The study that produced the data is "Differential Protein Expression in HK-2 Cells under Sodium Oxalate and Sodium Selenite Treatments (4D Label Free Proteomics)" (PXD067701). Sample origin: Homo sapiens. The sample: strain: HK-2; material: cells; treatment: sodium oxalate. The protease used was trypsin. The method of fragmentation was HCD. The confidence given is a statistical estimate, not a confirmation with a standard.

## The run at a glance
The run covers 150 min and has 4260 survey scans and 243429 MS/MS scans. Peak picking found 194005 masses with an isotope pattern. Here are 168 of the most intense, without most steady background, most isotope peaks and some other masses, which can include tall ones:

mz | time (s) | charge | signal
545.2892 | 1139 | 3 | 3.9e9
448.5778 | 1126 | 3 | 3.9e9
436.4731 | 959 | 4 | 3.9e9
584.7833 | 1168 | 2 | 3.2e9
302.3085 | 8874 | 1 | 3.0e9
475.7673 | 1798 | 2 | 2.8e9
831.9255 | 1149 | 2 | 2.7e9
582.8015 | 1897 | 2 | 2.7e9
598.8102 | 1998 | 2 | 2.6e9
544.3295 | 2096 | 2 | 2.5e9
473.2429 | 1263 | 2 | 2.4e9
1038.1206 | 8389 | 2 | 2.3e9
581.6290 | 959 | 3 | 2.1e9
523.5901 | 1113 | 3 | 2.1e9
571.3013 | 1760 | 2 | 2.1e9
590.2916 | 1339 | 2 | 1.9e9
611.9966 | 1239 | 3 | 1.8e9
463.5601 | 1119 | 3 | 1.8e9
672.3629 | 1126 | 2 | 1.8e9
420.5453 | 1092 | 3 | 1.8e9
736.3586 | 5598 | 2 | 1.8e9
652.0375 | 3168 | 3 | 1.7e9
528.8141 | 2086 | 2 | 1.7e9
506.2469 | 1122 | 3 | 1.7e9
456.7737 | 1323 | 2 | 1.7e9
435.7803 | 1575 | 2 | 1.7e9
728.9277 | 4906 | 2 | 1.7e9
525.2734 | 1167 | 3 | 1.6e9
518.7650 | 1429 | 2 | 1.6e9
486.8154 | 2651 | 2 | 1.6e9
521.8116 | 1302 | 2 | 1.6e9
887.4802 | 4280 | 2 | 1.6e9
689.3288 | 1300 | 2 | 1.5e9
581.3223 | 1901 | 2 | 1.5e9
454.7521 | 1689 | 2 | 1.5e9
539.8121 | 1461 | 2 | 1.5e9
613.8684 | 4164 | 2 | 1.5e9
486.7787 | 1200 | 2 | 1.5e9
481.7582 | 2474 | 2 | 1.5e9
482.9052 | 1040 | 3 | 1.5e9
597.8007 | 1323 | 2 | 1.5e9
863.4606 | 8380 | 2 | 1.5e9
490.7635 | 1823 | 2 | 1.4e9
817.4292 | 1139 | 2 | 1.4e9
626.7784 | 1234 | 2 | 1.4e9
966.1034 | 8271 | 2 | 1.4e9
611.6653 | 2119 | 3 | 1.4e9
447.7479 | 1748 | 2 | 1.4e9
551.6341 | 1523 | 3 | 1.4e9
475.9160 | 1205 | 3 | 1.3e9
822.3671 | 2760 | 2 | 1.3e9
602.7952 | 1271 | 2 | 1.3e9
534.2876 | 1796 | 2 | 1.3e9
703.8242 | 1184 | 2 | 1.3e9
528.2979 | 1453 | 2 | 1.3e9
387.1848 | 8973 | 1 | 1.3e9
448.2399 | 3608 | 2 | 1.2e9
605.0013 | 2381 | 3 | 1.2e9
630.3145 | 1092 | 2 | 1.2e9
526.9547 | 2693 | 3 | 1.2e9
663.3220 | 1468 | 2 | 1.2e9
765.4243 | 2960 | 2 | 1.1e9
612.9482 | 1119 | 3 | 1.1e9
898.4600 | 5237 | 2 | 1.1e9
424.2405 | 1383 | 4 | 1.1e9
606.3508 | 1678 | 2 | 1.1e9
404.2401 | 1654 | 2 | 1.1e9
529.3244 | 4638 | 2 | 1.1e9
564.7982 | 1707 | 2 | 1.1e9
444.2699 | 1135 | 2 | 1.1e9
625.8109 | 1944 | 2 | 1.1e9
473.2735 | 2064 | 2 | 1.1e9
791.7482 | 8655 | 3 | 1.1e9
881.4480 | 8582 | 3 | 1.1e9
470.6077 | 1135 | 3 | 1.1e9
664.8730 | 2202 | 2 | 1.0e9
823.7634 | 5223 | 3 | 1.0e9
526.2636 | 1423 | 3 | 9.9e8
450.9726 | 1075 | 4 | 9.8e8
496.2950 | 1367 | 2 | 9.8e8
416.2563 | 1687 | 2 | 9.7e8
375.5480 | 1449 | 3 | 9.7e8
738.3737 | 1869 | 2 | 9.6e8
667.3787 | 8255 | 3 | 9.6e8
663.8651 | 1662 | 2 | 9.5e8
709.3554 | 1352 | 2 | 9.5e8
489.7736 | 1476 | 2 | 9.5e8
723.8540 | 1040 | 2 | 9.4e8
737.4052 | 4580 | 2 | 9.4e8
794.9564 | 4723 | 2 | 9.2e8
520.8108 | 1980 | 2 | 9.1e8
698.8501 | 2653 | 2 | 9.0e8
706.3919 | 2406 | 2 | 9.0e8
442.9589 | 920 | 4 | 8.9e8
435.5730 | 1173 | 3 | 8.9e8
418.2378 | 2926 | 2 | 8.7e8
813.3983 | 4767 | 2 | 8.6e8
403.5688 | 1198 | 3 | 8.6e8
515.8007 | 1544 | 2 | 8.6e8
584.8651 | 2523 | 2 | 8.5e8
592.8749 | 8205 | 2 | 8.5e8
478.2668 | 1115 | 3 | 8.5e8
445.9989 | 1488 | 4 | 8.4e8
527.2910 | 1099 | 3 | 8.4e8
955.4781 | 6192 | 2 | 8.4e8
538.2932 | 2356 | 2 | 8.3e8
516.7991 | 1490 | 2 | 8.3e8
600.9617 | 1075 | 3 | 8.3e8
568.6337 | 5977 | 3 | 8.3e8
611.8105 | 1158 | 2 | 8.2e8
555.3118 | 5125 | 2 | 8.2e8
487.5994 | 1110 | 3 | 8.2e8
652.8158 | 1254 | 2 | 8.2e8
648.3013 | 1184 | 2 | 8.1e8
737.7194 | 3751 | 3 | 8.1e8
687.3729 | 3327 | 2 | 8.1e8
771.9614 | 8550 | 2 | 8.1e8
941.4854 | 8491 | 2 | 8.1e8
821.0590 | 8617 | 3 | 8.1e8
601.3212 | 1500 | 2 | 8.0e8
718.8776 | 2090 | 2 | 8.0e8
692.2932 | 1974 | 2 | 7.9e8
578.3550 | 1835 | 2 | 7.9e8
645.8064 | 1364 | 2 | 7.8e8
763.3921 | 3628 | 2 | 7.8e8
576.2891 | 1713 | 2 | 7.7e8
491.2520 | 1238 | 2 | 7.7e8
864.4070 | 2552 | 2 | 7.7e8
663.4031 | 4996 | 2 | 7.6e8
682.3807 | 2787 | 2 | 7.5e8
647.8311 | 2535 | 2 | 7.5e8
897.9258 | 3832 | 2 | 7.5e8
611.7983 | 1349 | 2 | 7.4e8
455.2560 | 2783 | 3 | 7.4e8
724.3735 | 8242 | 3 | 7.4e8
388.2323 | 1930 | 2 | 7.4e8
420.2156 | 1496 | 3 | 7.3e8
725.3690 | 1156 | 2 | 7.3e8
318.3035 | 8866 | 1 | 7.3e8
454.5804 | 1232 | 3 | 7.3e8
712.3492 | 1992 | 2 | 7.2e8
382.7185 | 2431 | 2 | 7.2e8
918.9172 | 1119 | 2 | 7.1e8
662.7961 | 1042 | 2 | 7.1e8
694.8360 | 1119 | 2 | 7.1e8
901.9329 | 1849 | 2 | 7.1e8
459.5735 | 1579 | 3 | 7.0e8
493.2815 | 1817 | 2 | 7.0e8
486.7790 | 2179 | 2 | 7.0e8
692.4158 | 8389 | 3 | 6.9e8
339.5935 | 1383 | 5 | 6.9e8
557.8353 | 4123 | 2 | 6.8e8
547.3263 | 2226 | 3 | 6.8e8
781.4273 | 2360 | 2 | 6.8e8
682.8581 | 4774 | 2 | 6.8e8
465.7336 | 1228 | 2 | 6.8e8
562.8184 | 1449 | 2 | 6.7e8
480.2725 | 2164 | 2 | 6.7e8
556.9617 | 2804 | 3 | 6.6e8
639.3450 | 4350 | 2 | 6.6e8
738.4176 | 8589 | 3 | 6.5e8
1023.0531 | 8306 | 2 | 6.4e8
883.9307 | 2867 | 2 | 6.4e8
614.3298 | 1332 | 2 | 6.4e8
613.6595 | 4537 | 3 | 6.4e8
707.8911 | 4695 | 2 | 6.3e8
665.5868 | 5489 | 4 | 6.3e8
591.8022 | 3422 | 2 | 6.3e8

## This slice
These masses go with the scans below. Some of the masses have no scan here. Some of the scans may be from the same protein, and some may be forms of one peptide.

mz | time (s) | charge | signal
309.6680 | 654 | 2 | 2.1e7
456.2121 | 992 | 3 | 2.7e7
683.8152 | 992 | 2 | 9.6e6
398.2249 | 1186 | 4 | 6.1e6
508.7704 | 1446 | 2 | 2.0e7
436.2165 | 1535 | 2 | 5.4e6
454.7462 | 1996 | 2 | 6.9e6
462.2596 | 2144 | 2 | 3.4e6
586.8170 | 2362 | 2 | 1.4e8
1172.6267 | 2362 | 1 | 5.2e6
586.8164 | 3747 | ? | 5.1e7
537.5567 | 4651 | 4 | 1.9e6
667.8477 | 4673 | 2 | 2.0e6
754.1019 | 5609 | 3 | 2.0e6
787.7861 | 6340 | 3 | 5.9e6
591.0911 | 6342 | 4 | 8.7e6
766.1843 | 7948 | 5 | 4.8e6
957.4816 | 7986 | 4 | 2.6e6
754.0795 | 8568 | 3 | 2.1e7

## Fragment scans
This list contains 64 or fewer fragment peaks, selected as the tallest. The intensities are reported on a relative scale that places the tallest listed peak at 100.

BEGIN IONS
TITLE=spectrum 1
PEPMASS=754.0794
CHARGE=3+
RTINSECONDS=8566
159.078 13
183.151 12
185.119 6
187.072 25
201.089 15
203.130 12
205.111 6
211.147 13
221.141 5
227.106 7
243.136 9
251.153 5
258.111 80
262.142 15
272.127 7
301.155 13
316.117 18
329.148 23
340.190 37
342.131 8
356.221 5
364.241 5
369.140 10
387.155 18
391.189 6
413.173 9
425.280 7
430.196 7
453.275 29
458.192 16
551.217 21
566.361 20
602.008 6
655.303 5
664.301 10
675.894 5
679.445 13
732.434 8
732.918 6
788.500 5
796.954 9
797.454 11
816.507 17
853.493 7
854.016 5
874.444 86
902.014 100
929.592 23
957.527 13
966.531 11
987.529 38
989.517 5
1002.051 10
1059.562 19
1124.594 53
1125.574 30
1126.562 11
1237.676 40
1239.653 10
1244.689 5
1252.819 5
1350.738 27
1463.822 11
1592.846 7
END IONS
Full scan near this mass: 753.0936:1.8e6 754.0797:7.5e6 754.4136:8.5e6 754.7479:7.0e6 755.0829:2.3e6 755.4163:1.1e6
Putative peptide: AADAEPLEIILHLPLLC(+57.02)EDK, 0.99
Fragment matches: 902.014 y15++ | 874.444 y7 | 258.111 b3 | 1124.594 y9 | 1237.676 y10 | 987.529 y8 | 340.190 int(EPL) | 453.275 int(PLEI) | 1350.738 y11 | 187.072 int(AD) | 329.148 b4 | 551.217 y4 | 566.361 int(PLEII) | 1059.562 y18++ | 316.117 int(DAE) | 387.155 int(ADAE) | 458.192 b5 | 201.089 int(AE) | 262.142 y2 | 679.445 int(PLEIIL) | 159.078 int(AD-CO) | 211.147 int(PL) | 301.155 a4 | 957.527 y16-H2O++ | 183.151 int(PL-CO) | 1463.822 y12 | 797.454 y13++ iso1 | 966.531 y16++ | 1002.051 y17++ | 664.301 y5 | 796.954 y13++ | 243.136 int(LE) | 413.173 int(DAEP) | 732.434 y12++ | 430.196 a5 | 853.493 y14++ | 1592.846 y13 | 227.106 int(EP) | 391.189 y3 | 675.894 y11++ | 356.221 int(LEI) | 251.153 int(LH)

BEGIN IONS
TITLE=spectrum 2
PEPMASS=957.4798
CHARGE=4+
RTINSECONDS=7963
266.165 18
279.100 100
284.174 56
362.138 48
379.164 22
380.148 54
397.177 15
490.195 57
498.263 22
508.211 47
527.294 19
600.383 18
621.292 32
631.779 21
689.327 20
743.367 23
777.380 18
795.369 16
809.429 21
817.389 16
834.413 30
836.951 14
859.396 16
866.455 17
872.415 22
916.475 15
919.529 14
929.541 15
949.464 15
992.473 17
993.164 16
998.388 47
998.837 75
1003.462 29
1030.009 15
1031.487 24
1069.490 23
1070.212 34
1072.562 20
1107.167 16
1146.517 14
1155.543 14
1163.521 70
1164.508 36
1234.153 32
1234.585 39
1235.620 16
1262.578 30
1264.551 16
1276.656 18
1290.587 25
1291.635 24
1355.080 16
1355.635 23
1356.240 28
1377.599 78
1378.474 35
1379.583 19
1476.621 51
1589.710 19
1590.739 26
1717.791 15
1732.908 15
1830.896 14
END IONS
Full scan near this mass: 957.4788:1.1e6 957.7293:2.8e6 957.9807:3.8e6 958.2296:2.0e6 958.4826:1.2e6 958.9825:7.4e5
Putative peptide: DYTQINVGNLELSANHNILQIVDVC(+57.02)MESEKDHK, 0.99
Fragment matches: 279.100 b2 | 1377.599 y11 | 490.195 b4-H2O | 284.174 y2 | 380.148 b3 | 1476.621 y12 | 362.138 b3-H2O | 508.211 b4 | 621.292 b5 | 1262.578 y10 | 834.413 b7 | 1003.462 y8 | 743.367 y6 | 872.415 y7 | 631.779 y10++ | 1589.710 y13 | 527.294 y4 | 266.165 y2-H2O | 859.396 y14++ | 817.389 b7-NH3 | 795.369 y13++ | 1717.791 y14 | 1830.896 y15

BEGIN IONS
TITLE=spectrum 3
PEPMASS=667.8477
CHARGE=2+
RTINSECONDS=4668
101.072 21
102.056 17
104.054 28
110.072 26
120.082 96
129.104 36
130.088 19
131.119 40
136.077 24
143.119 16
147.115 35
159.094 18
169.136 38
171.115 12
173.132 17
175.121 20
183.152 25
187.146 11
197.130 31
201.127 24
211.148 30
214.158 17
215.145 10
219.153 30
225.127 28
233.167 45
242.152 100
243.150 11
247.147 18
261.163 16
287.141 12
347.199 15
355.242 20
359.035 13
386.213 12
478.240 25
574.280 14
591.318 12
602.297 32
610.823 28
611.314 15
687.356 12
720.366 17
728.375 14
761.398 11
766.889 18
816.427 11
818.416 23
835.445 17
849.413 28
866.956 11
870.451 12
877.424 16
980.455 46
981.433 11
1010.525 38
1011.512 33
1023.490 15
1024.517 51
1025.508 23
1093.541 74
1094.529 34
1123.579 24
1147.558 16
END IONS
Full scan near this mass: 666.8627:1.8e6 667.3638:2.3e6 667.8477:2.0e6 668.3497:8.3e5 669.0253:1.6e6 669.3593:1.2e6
Putative peptide: IQLMEEIMAEK, 0.99
Fragment matches: 242.152 b2 | 1093.541 y9 | 980.455 y8 | 129.104 y1-H2O | 147.115 y1 | 602.297 y10-H2O++ | 225.127 b2-NH3 | 104.054 immonium M | 849.413 y7 | 478.240 y4 | 101.072 immonium Q | 355.242 b3 | 130.088 y1-NH3 | 720.366 y6 | 214.158 a2 | 102.056 immonium E | 347.199 y3 | 591.318 y5

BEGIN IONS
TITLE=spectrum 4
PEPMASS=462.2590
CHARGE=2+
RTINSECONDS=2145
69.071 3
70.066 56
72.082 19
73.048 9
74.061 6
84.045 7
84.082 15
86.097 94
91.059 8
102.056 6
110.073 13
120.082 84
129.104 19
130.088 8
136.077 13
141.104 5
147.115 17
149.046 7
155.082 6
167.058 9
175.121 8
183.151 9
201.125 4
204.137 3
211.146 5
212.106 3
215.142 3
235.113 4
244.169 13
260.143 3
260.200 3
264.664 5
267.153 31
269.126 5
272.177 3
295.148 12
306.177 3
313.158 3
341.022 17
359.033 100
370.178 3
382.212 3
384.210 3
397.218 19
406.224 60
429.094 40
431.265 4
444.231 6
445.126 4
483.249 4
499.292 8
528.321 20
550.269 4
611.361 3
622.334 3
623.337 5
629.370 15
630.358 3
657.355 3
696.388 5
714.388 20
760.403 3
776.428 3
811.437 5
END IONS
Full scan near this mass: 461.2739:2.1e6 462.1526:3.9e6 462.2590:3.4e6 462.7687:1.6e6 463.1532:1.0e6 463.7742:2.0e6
Putative peptide: FFTPGNLK, 0.95
Fragment matches: 86.097 immonium L/I | 120.082 immonium F | 70.066 immonium P | 267.153 a2 | 528.321 y5 | 129.104 y1-H2O | 147.115 y1 | 84.082 immonium K-NH3 | 629.370 y6 | 295.148 b2 | 130.088 y1-NH3 | 74.061 immonium T | 155.082 int(PG) | 264.664 y5++ | 269.126 int(PGN) | 550.269 b5 | 431.265 y4 | 382.212 int(PGNL) | 611.361 y6-H2O | 370.178 int(TPGN) | 260.200 y2

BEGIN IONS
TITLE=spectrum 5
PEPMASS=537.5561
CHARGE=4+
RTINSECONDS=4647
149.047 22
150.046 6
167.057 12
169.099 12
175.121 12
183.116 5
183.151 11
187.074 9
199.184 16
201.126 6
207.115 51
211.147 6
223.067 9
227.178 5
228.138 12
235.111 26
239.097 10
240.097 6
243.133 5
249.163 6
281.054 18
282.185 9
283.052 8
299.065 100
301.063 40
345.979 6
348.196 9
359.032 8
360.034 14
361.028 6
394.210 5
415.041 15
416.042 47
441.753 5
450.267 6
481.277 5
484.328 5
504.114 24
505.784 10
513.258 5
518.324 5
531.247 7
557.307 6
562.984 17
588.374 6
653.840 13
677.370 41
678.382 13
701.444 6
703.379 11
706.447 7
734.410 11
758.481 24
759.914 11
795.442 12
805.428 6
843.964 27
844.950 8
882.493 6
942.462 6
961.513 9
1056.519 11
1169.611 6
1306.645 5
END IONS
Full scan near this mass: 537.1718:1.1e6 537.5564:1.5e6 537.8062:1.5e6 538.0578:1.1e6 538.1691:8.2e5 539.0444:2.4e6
Putative peptide: AYLLPAIVHINHQPYLER, 0.99
Fragment matches: 207.115 a2 | 677.370 y5 | 843.964 y14++ | 235.111 b2 | 562.984 y14+++ | 653.840 y10++ | 175.121 y1 | 795.442 y13++ | 1056.519 y8 | 703.379 y11++ | 759.914 y12++ | 348.196 b3 | 282.185 int(LPA) | 942.462 y7 | 1169.611 y9 | 805.428 y6 | 394.210 y6-H2O++ | 1306.645 y10

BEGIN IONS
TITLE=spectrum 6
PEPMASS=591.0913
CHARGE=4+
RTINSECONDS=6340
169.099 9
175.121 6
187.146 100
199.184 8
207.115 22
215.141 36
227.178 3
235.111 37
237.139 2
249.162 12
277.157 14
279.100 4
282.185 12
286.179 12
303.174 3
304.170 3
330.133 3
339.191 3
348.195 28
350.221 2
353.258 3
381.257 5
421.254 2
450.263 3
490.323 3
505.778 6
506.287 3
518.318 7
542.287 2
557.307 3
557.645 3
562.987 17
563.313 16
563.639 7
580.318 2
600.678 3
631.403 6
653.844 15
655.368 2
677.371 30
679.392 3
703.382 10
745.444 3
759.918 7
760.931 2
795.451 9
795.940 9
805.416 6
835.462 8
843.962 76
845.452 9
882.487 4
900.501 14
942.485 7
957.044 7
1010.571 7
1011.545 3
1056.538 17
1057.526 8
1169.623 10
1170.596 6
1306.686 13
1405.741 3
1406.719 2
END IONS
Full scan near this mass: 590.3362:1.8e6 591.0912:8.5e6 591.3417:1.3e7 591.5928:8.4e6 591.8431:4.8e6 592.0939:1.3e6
Relative to scan 5, the neutral mass is about 214.14 Da heavier. The peaks in common include that scan's y8, y9, y10++, y11++, y12++, y13++, y14++ and y14+++.
Putative peptide: TLAYLLPAIVHINHQPYLER, 0.99
Fragment matches: 187.146 a2 | 843.962 y14++ | 235.111 int(AY) | 215.141 b2 | 677.371 y5 | 348.195 int(LAY) | 207.115 int(AY-CO) | 562.987 y14+++ | 1056.538 y8 | 653.844 y10++ | 900.501 y15++ | 277.157 int(YL) | 1306.686 y10 | 282.185 int(LPA) | 249.162 int(YL-CO) | 286.179 b3 | 1169.623 y9 | 703.382 y11++ | 169.099 int(PA) | 795.451 y13++ | 835.462 y14-NH3++ | 199.184 int(LL-CO) | 518.318 int(PAIVH) | 759.918 y12++ | 957.044 y16++ | 942.485 y7 | 805.416 y6 | 631.403 int(PAIVHI) | 175.121 y1 | 381.257 int(PAIV) | 882.487 b16-H2O++ | 1405.741 y11 | 227.178 int(LL) | 304.170 y2 | 600.678 y15+++ | 339.191 y5++ | 350.221 int(IVH) | 580.318 y4 | 237.139 int(VH)

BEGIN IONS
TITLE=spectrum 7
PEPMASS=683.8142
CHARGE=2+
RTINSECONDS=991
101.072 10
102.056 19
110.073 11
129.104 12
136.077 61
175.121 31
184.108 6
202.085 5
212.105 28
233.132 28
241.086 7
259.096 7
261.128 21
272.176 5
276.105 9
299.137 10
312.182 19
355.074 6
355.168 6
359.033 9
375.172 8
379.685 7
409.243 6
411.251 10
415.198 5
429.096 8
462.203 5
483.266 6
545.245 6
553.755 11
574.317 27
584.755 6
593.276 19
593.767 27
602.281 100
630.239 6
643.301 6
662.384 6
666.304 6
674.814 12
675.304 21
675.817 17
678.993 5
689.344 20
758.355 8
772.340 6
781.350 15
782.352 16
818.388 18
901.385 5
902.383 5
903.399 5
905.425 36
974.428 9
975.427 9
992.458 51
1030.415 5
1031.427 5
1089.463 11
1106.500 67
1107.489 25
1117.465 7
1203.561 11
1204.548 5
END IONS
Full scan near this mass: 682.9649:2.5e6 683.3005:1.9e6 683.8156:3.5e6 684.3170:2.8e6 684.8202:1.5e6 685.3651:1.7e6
Putative peptide: YPNSSEDYVHR, 0.99
Fragment matches: 602.281 y10++ | 1106.500 y9 | 136.077 immonium Y | 992.458 y8 | 905.425 y7 | 175.121 y1 | 212.105 int(PN) | 233.132 a2 | 574.317 y4 | 593.767 y10-NH3++ | 675.304 parent-NH3++ | 261.128 b2 | 689.344 y5 | 102.056 immonium E | 312.182 y2 | 593.276 y10-H2O++ | 818.388 y6 | 674.814 parent-H2O++ | 1203.561 y10 | 110.073 immonium H | 553.755 y9++ | 1089.463 y9-NH3 | 411.251 y3 | 299.137 int(PNS) | 975.427 y8-NH3 | 375.172 b3 | 545.245 y9-NH3++ | 462.203 b4 | 202.085 int(NS)

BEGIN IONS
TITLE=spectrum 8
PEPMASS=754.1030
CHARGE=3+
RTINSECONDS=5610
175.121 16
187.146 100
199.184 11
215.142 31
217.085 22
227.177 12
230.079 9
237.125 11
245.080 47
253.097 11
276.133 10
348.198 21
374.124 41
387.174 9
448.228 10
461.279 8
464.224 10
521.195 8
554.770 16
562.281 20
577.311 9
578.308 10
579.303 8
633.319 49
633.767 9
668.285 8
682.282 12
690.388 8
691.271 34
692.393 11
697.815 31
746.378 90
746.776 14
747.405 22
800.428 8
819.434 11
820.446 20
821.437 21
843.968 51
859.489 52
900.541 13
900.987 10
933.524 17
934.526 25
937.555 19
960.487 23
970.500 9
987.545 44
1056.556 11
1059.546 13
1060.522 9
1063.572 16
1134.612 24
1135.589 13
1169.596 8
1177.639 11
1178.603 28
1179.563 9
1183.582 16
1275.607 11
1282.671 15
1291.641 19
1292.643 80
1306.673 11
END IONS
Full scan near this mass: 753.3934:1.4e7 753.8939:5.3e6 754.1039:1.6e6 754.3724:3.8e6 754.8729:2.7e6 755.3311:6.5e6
Putative peptide: LAYLLPAIVHINHQPYLER, 0.45
Fragment matches: 843.968 y14++ | 348.198 b3 | 175.121 y1 | 1306.673 y10 | 461.279 b4 | 1169.596 y9

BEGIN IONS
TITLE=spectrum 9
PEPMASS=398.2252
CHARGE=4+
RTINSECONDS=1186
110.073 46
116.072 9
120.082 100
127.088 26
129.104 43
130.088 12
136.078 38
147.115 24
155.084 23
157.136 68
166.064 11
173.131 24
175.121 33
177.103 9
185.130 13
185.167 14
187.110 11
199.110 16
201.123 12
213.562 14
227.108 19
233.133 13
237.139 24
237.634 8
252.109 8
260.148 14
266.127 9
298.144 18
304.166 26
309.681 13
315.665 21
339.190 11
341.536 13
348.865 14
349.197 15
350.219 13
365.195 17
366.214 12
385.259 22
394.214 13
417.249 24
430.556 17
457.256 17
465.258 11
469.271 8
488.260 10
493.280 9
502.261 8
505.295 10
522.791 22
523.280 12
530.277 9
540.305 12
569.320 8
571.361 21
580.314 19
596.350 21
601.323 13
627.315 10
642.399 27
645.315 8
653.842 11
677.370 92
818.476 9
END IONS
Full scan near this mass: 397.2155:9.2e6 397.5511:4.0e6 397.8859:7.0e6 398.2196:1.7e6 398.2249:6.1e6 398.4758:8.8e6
Against scan 5, this peptide measures about 557.32 Da lighter. Shared peaks include that scan's y1, y5 and y10++.
Putative peptide: AIVHINHQPYLER, 0.99
Fragment matches: 677.370 y5 | 157.136 a2 | 110.073 immonium H | 136.078 immonium Y | 175.121 y1 | 304.166 y2 | 417.249 y3 | 580.314 y4 | 365.195 int(HIN) | 457.256 b8++ | 394.214 y6-H2O++ | 185.130 b2 | 350.219 int(IVH) | 653.842 y10++ | 339.190 y5++

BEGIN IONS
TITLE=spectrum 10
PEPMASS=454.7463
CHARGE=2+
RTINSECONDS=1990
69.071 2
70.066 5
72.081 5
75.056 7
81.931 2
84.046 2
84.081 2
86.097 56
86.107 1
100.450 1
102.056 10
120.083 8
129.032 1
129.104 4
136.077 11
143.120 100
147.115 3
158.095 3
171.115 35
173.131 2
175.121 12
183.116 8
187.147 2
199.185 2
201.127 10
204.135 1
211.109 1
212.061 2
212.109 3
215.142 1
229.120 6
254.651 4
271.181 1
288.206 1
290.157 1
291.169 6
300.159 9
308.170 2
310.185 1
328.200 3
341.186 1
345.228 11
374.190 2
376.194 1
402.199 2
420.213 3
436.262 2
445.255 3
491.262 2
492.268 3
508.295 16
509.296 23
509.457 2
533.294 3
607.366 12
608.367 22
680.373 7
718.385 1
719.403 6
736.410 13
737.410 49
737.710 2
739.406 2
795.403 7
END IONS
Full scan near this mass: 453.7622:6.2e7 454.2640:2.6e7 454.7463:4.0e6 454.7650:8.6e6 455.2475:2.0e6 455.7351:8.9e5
Putative peptide: IDFLESGK, 0.95
Fragment matches: 86.097 immonium L/I | 201.127 a2 | 102.056 immonium E | 120.083 immonium F | 680.373 y6 | 795.403 y7 | 229.120 b2 | 291.169 y3 | 129.104 y1-H2O | 420.213 y4 | 147.115 y1 | 533.294 y5 | 402.199 y4-H2O | 84.081 immonium K-NH3 | 84.046 immonium E-H2O | 204.135 y2 | 211.109 b2-H2O | 376.194 b3

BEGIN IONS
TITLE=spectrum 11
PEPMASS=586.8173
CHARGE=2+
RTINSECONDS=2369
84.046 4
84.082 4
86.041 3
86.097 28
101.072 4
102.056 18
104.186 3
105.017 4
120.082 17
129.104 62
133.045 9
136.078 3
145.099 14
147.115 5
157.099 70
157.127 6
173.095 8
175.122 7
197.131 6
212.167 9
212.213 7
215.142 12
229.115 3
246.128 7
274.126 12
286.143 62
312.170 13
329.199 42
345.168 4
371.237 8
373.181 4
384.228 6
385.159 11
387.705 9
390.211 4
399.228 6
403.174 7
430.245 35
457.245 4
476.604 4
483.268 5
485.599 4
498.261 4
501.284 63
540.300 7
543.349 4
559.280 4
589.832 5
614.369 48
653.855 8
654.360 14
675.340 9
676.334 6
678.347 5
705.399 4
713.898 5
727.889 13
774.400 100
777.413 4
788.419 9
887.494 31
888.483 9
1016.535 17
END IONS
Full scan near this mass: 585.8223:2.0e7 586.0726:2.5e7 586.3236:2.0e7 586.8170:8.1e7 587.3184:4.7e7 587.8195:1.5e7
Putative peptide: GVEIC(+57.02)IATPGR, 0.99
Fragment matches: 774.400 y7 | 157.099 b2 | 501.284 y5 | 286.143 b3 | 129.104 a2 | 614.369 y6 | 329.199 y3 | 430.245 y4 | 887.494 y8 | 86.097 immonium L/I | 102.056 immonium E | 1016.535 y9 | 145.099 int(AT-CO) | 312.170 y3-NH3 | 274.126 int(IC(+57.02)) | 133.045 immonium C(cam) | 387.705 y7++ | 371.237 a4 | 173.095 int(AT) | 246.128 int(IC(+57.02)-CO) | 175.122 y1 | 399.228 b4 | 84.046 immonium E-H2O

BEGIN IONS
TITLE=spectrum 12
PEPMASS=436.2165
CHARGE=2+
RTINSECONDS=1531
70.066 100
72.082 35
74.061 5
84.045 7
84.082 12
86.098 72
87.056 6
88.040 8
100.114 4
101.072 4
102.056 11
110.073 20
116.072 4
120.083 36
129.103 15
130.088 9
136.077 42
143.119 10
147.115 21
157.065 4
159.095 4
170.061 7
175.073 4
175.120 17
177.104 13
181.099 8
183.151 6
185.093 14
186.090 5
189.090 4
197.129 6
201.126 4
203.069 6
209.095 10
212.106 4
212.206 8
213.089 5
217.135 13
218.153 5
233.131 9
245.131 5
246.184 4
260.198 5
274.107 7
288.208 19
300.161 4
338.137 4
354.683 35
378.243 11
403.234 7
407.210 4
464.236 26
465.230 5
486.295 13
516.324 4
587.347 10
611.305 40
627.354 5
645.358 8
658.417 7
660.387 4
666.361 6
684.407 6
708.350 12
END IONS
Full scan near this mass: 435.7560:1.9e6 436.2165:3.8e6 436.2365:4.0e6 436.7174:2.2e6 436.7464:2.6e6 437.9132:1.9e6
Putative peptide: YPFGTMR, 0.95
Fragment matches: 70.066 immonium P | 136.077 immonium Y | 611.305 y5 | 120.083 immonium F | 354.683 y6++ | 464.236 y4 | 175.120 y1 | 708.350 y6 | 233.131 a2 | 74.061 immonium T | 407.210 y3

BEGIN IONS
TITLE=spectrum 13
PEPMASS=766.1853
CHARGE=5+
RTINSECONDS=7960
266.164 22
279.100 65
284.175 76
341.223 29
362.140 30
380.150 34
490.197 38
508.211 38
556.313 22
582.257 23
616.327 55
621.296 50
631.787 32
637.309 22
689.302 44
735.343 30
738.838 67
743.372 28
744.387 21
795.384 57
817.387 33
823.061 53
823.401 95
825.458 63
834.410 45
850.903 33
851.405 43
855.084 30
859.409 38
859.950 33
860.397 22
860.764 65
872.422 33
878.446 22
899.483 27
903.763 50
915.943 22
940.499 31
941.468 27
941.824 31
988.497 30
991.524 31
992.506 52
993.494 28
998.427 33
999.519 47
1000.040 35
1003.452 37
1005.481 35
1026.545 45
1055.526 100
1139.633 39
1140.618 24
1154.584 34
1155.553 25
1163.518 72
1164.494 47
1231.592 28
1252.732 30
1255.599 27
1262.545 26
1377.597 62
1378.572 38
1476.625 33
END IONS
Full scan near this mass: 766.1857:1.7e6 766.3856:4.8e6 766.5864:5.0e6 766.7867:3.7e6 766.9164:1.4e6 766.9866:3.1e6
The same neutral mass as scan 2, in a different charge state and at about the same time. Recurring here: that scan's y2, y6, y7, y8, y10++, y11, y13++ and y14++.
Putative peptide: DYTQINVGNLELSANHNILQIVDVC(+57.02)MESEKDHK, 0.99
Fragment matches: 1055.526 b19++ | 823.401 y21+++ iso1 | 284.175 y2 | 1163.518 y9 | 738.838 y12++ | 860.764 y22+++ | 279.100 b2 | 1377.597 y11 | 795.384 y13++ | 823.061 y21+++ | 621.296 b5 | 903.763 y23+++ | 834.410 b7 | 689.302 y11++ | 851.405 y14-NH3++ iso1 | 859.409 y14++ | 508.211 b4 | 490.197 b4-H2O | 1003.452 y8 | 1005.481 b9 | 380.150 b3 | 872.422 y7 | 817.387 b7-NH3 | 850.903 y14-NH3++ | 631.787 y10++ | 735.343 b6 | 362.140 b3-H2O | 743.372 y6 | 941.468 y24+++ | 1262.545 y10 | 582.257 y9++ | 915.943 y15++ | 266.164 y2-H2O
Probable co-eluting peptide: NIILEEGKEILVGDVGQTVDDPYATFVK (4+, m/z 766.41): 341.223 b3 | 825.458 y7 | 1154.584 y10 | 1252.732 b11

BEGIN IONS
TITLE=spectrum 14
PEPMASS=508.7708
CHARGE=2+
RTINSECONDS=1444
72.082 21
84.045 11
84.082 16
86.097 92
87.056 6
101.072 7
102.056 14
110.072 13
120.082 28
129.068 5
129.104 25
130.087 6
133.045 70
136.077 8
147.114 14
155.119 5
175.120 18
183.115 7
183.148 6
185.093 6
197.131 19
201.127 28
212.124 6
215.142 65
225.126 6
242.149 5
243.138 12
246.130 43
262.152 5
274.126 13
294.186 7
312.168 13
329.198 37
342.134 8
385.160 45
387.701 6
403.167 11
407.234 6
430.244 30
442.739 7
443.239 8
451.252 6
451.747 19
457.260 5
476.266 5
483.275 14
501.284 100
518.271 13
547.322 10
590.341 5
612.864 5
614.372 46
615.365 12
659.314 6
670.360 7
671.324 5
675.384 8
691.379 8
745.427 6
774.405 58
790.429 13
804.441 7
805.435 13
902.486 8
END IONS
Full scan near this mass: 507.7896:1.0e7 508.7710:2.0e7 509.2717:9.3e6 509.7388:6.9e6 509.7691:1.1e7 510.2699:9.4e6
Against scan 11, this peptide measures about 156.09 Da lighter. Recurring here: scan 11's y1, y3, y4, y5, y6, y7 and y7++. Moved by the same mass: scan 11's b4 to 243.138 (b2 here).
Putative peptide: EIC(+57.02)IATPGR, 0.99
Fragment matches: 501.284 y5 | 86.097 immonium L/I | 133.045 immonium C(cam) | 215.142 a2 | 774.405 y7 | 614.372 y6 | 385.160 b3-H2O | 246.130 int(IC(+57.02)-CO) | 329.198 y3 | 430.244 y4 | 175.120 y1 | 483.275 y5-H2O | 102.056 a1 | 312.168 y3-NH3 | 274.126 int(IC(+57.02)) | 243.138 b2 | 84.045 immonium E-H2O | 403.167 b3 | 225.126 b2-H2O | 387.701 y7++

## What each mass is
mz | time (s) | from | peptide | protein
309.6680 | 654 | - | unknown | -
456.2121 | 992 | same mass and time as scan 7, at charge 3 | YPNSSEDYVHR | DDX17
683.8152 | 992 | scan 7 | YPNSSEDYVHR | DDX17
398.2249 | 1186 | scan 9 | AIVHINHQPYLER | DDX17
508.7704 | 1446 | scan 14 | EIC(+57.02)IATPGR | DDX17 (or a close relative)
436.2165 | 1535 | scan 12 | YPFGTMR | DDX17
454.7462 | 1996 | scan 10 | IDFLESGK | DDX17
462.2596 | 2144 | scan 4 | FFTPGNLK | DDX17
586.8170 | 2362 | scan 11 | GVEIC(+57.02)IATPGR | DDX17 (or a close relative)
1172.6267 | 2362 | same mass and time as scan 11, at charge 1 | GVEIC(+57.02)IATPGR | DDX17 (or a close relative)
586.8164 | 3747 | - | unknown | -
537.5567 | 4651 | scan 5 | AYLLPAIVHINHQPYLER | DDX17
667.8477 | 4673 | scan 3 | IQLMEEIMAEK | DDX17
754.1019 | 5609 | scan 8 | LAYLLPAIVHINHQPYLER (only a guess) | DDX17, if the peptide is right
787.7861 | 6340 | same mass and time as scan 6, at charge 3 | TLAYLLPAIVHINHQPYLER | DDX17
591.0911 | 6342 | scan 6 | TLAYLLPAIVHINHQPYLER | DDX17
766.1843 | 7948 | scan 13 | DYTQINVGNLELSANHNILQIVDVC(+57.02)MESEKDHK | DDX17
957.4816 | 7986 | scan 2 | DYTQINVGNLELSANHNILQIVDVC(+57.02)MESEKDHK | DDX17
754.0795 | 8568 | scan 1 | AADAEPLEIILHLPLLC(+57.02)EDK | SNU13

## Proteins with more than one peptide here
- Scans 2, 3, 4, 5, 6, 7, 9, 10, 11, 12, 13 and 14: 11 peptides of Probable ATP-dependent RNA helicase DDX17 (DDX17, Q92841). These scans cover residues 75-81, 222-241, 294-304, 306-313, 373-405, 407-417, 495-505 and 521-528 of its 729 residues. 2 of the peptides could also come from a close relative. Scan 8 may belong here too.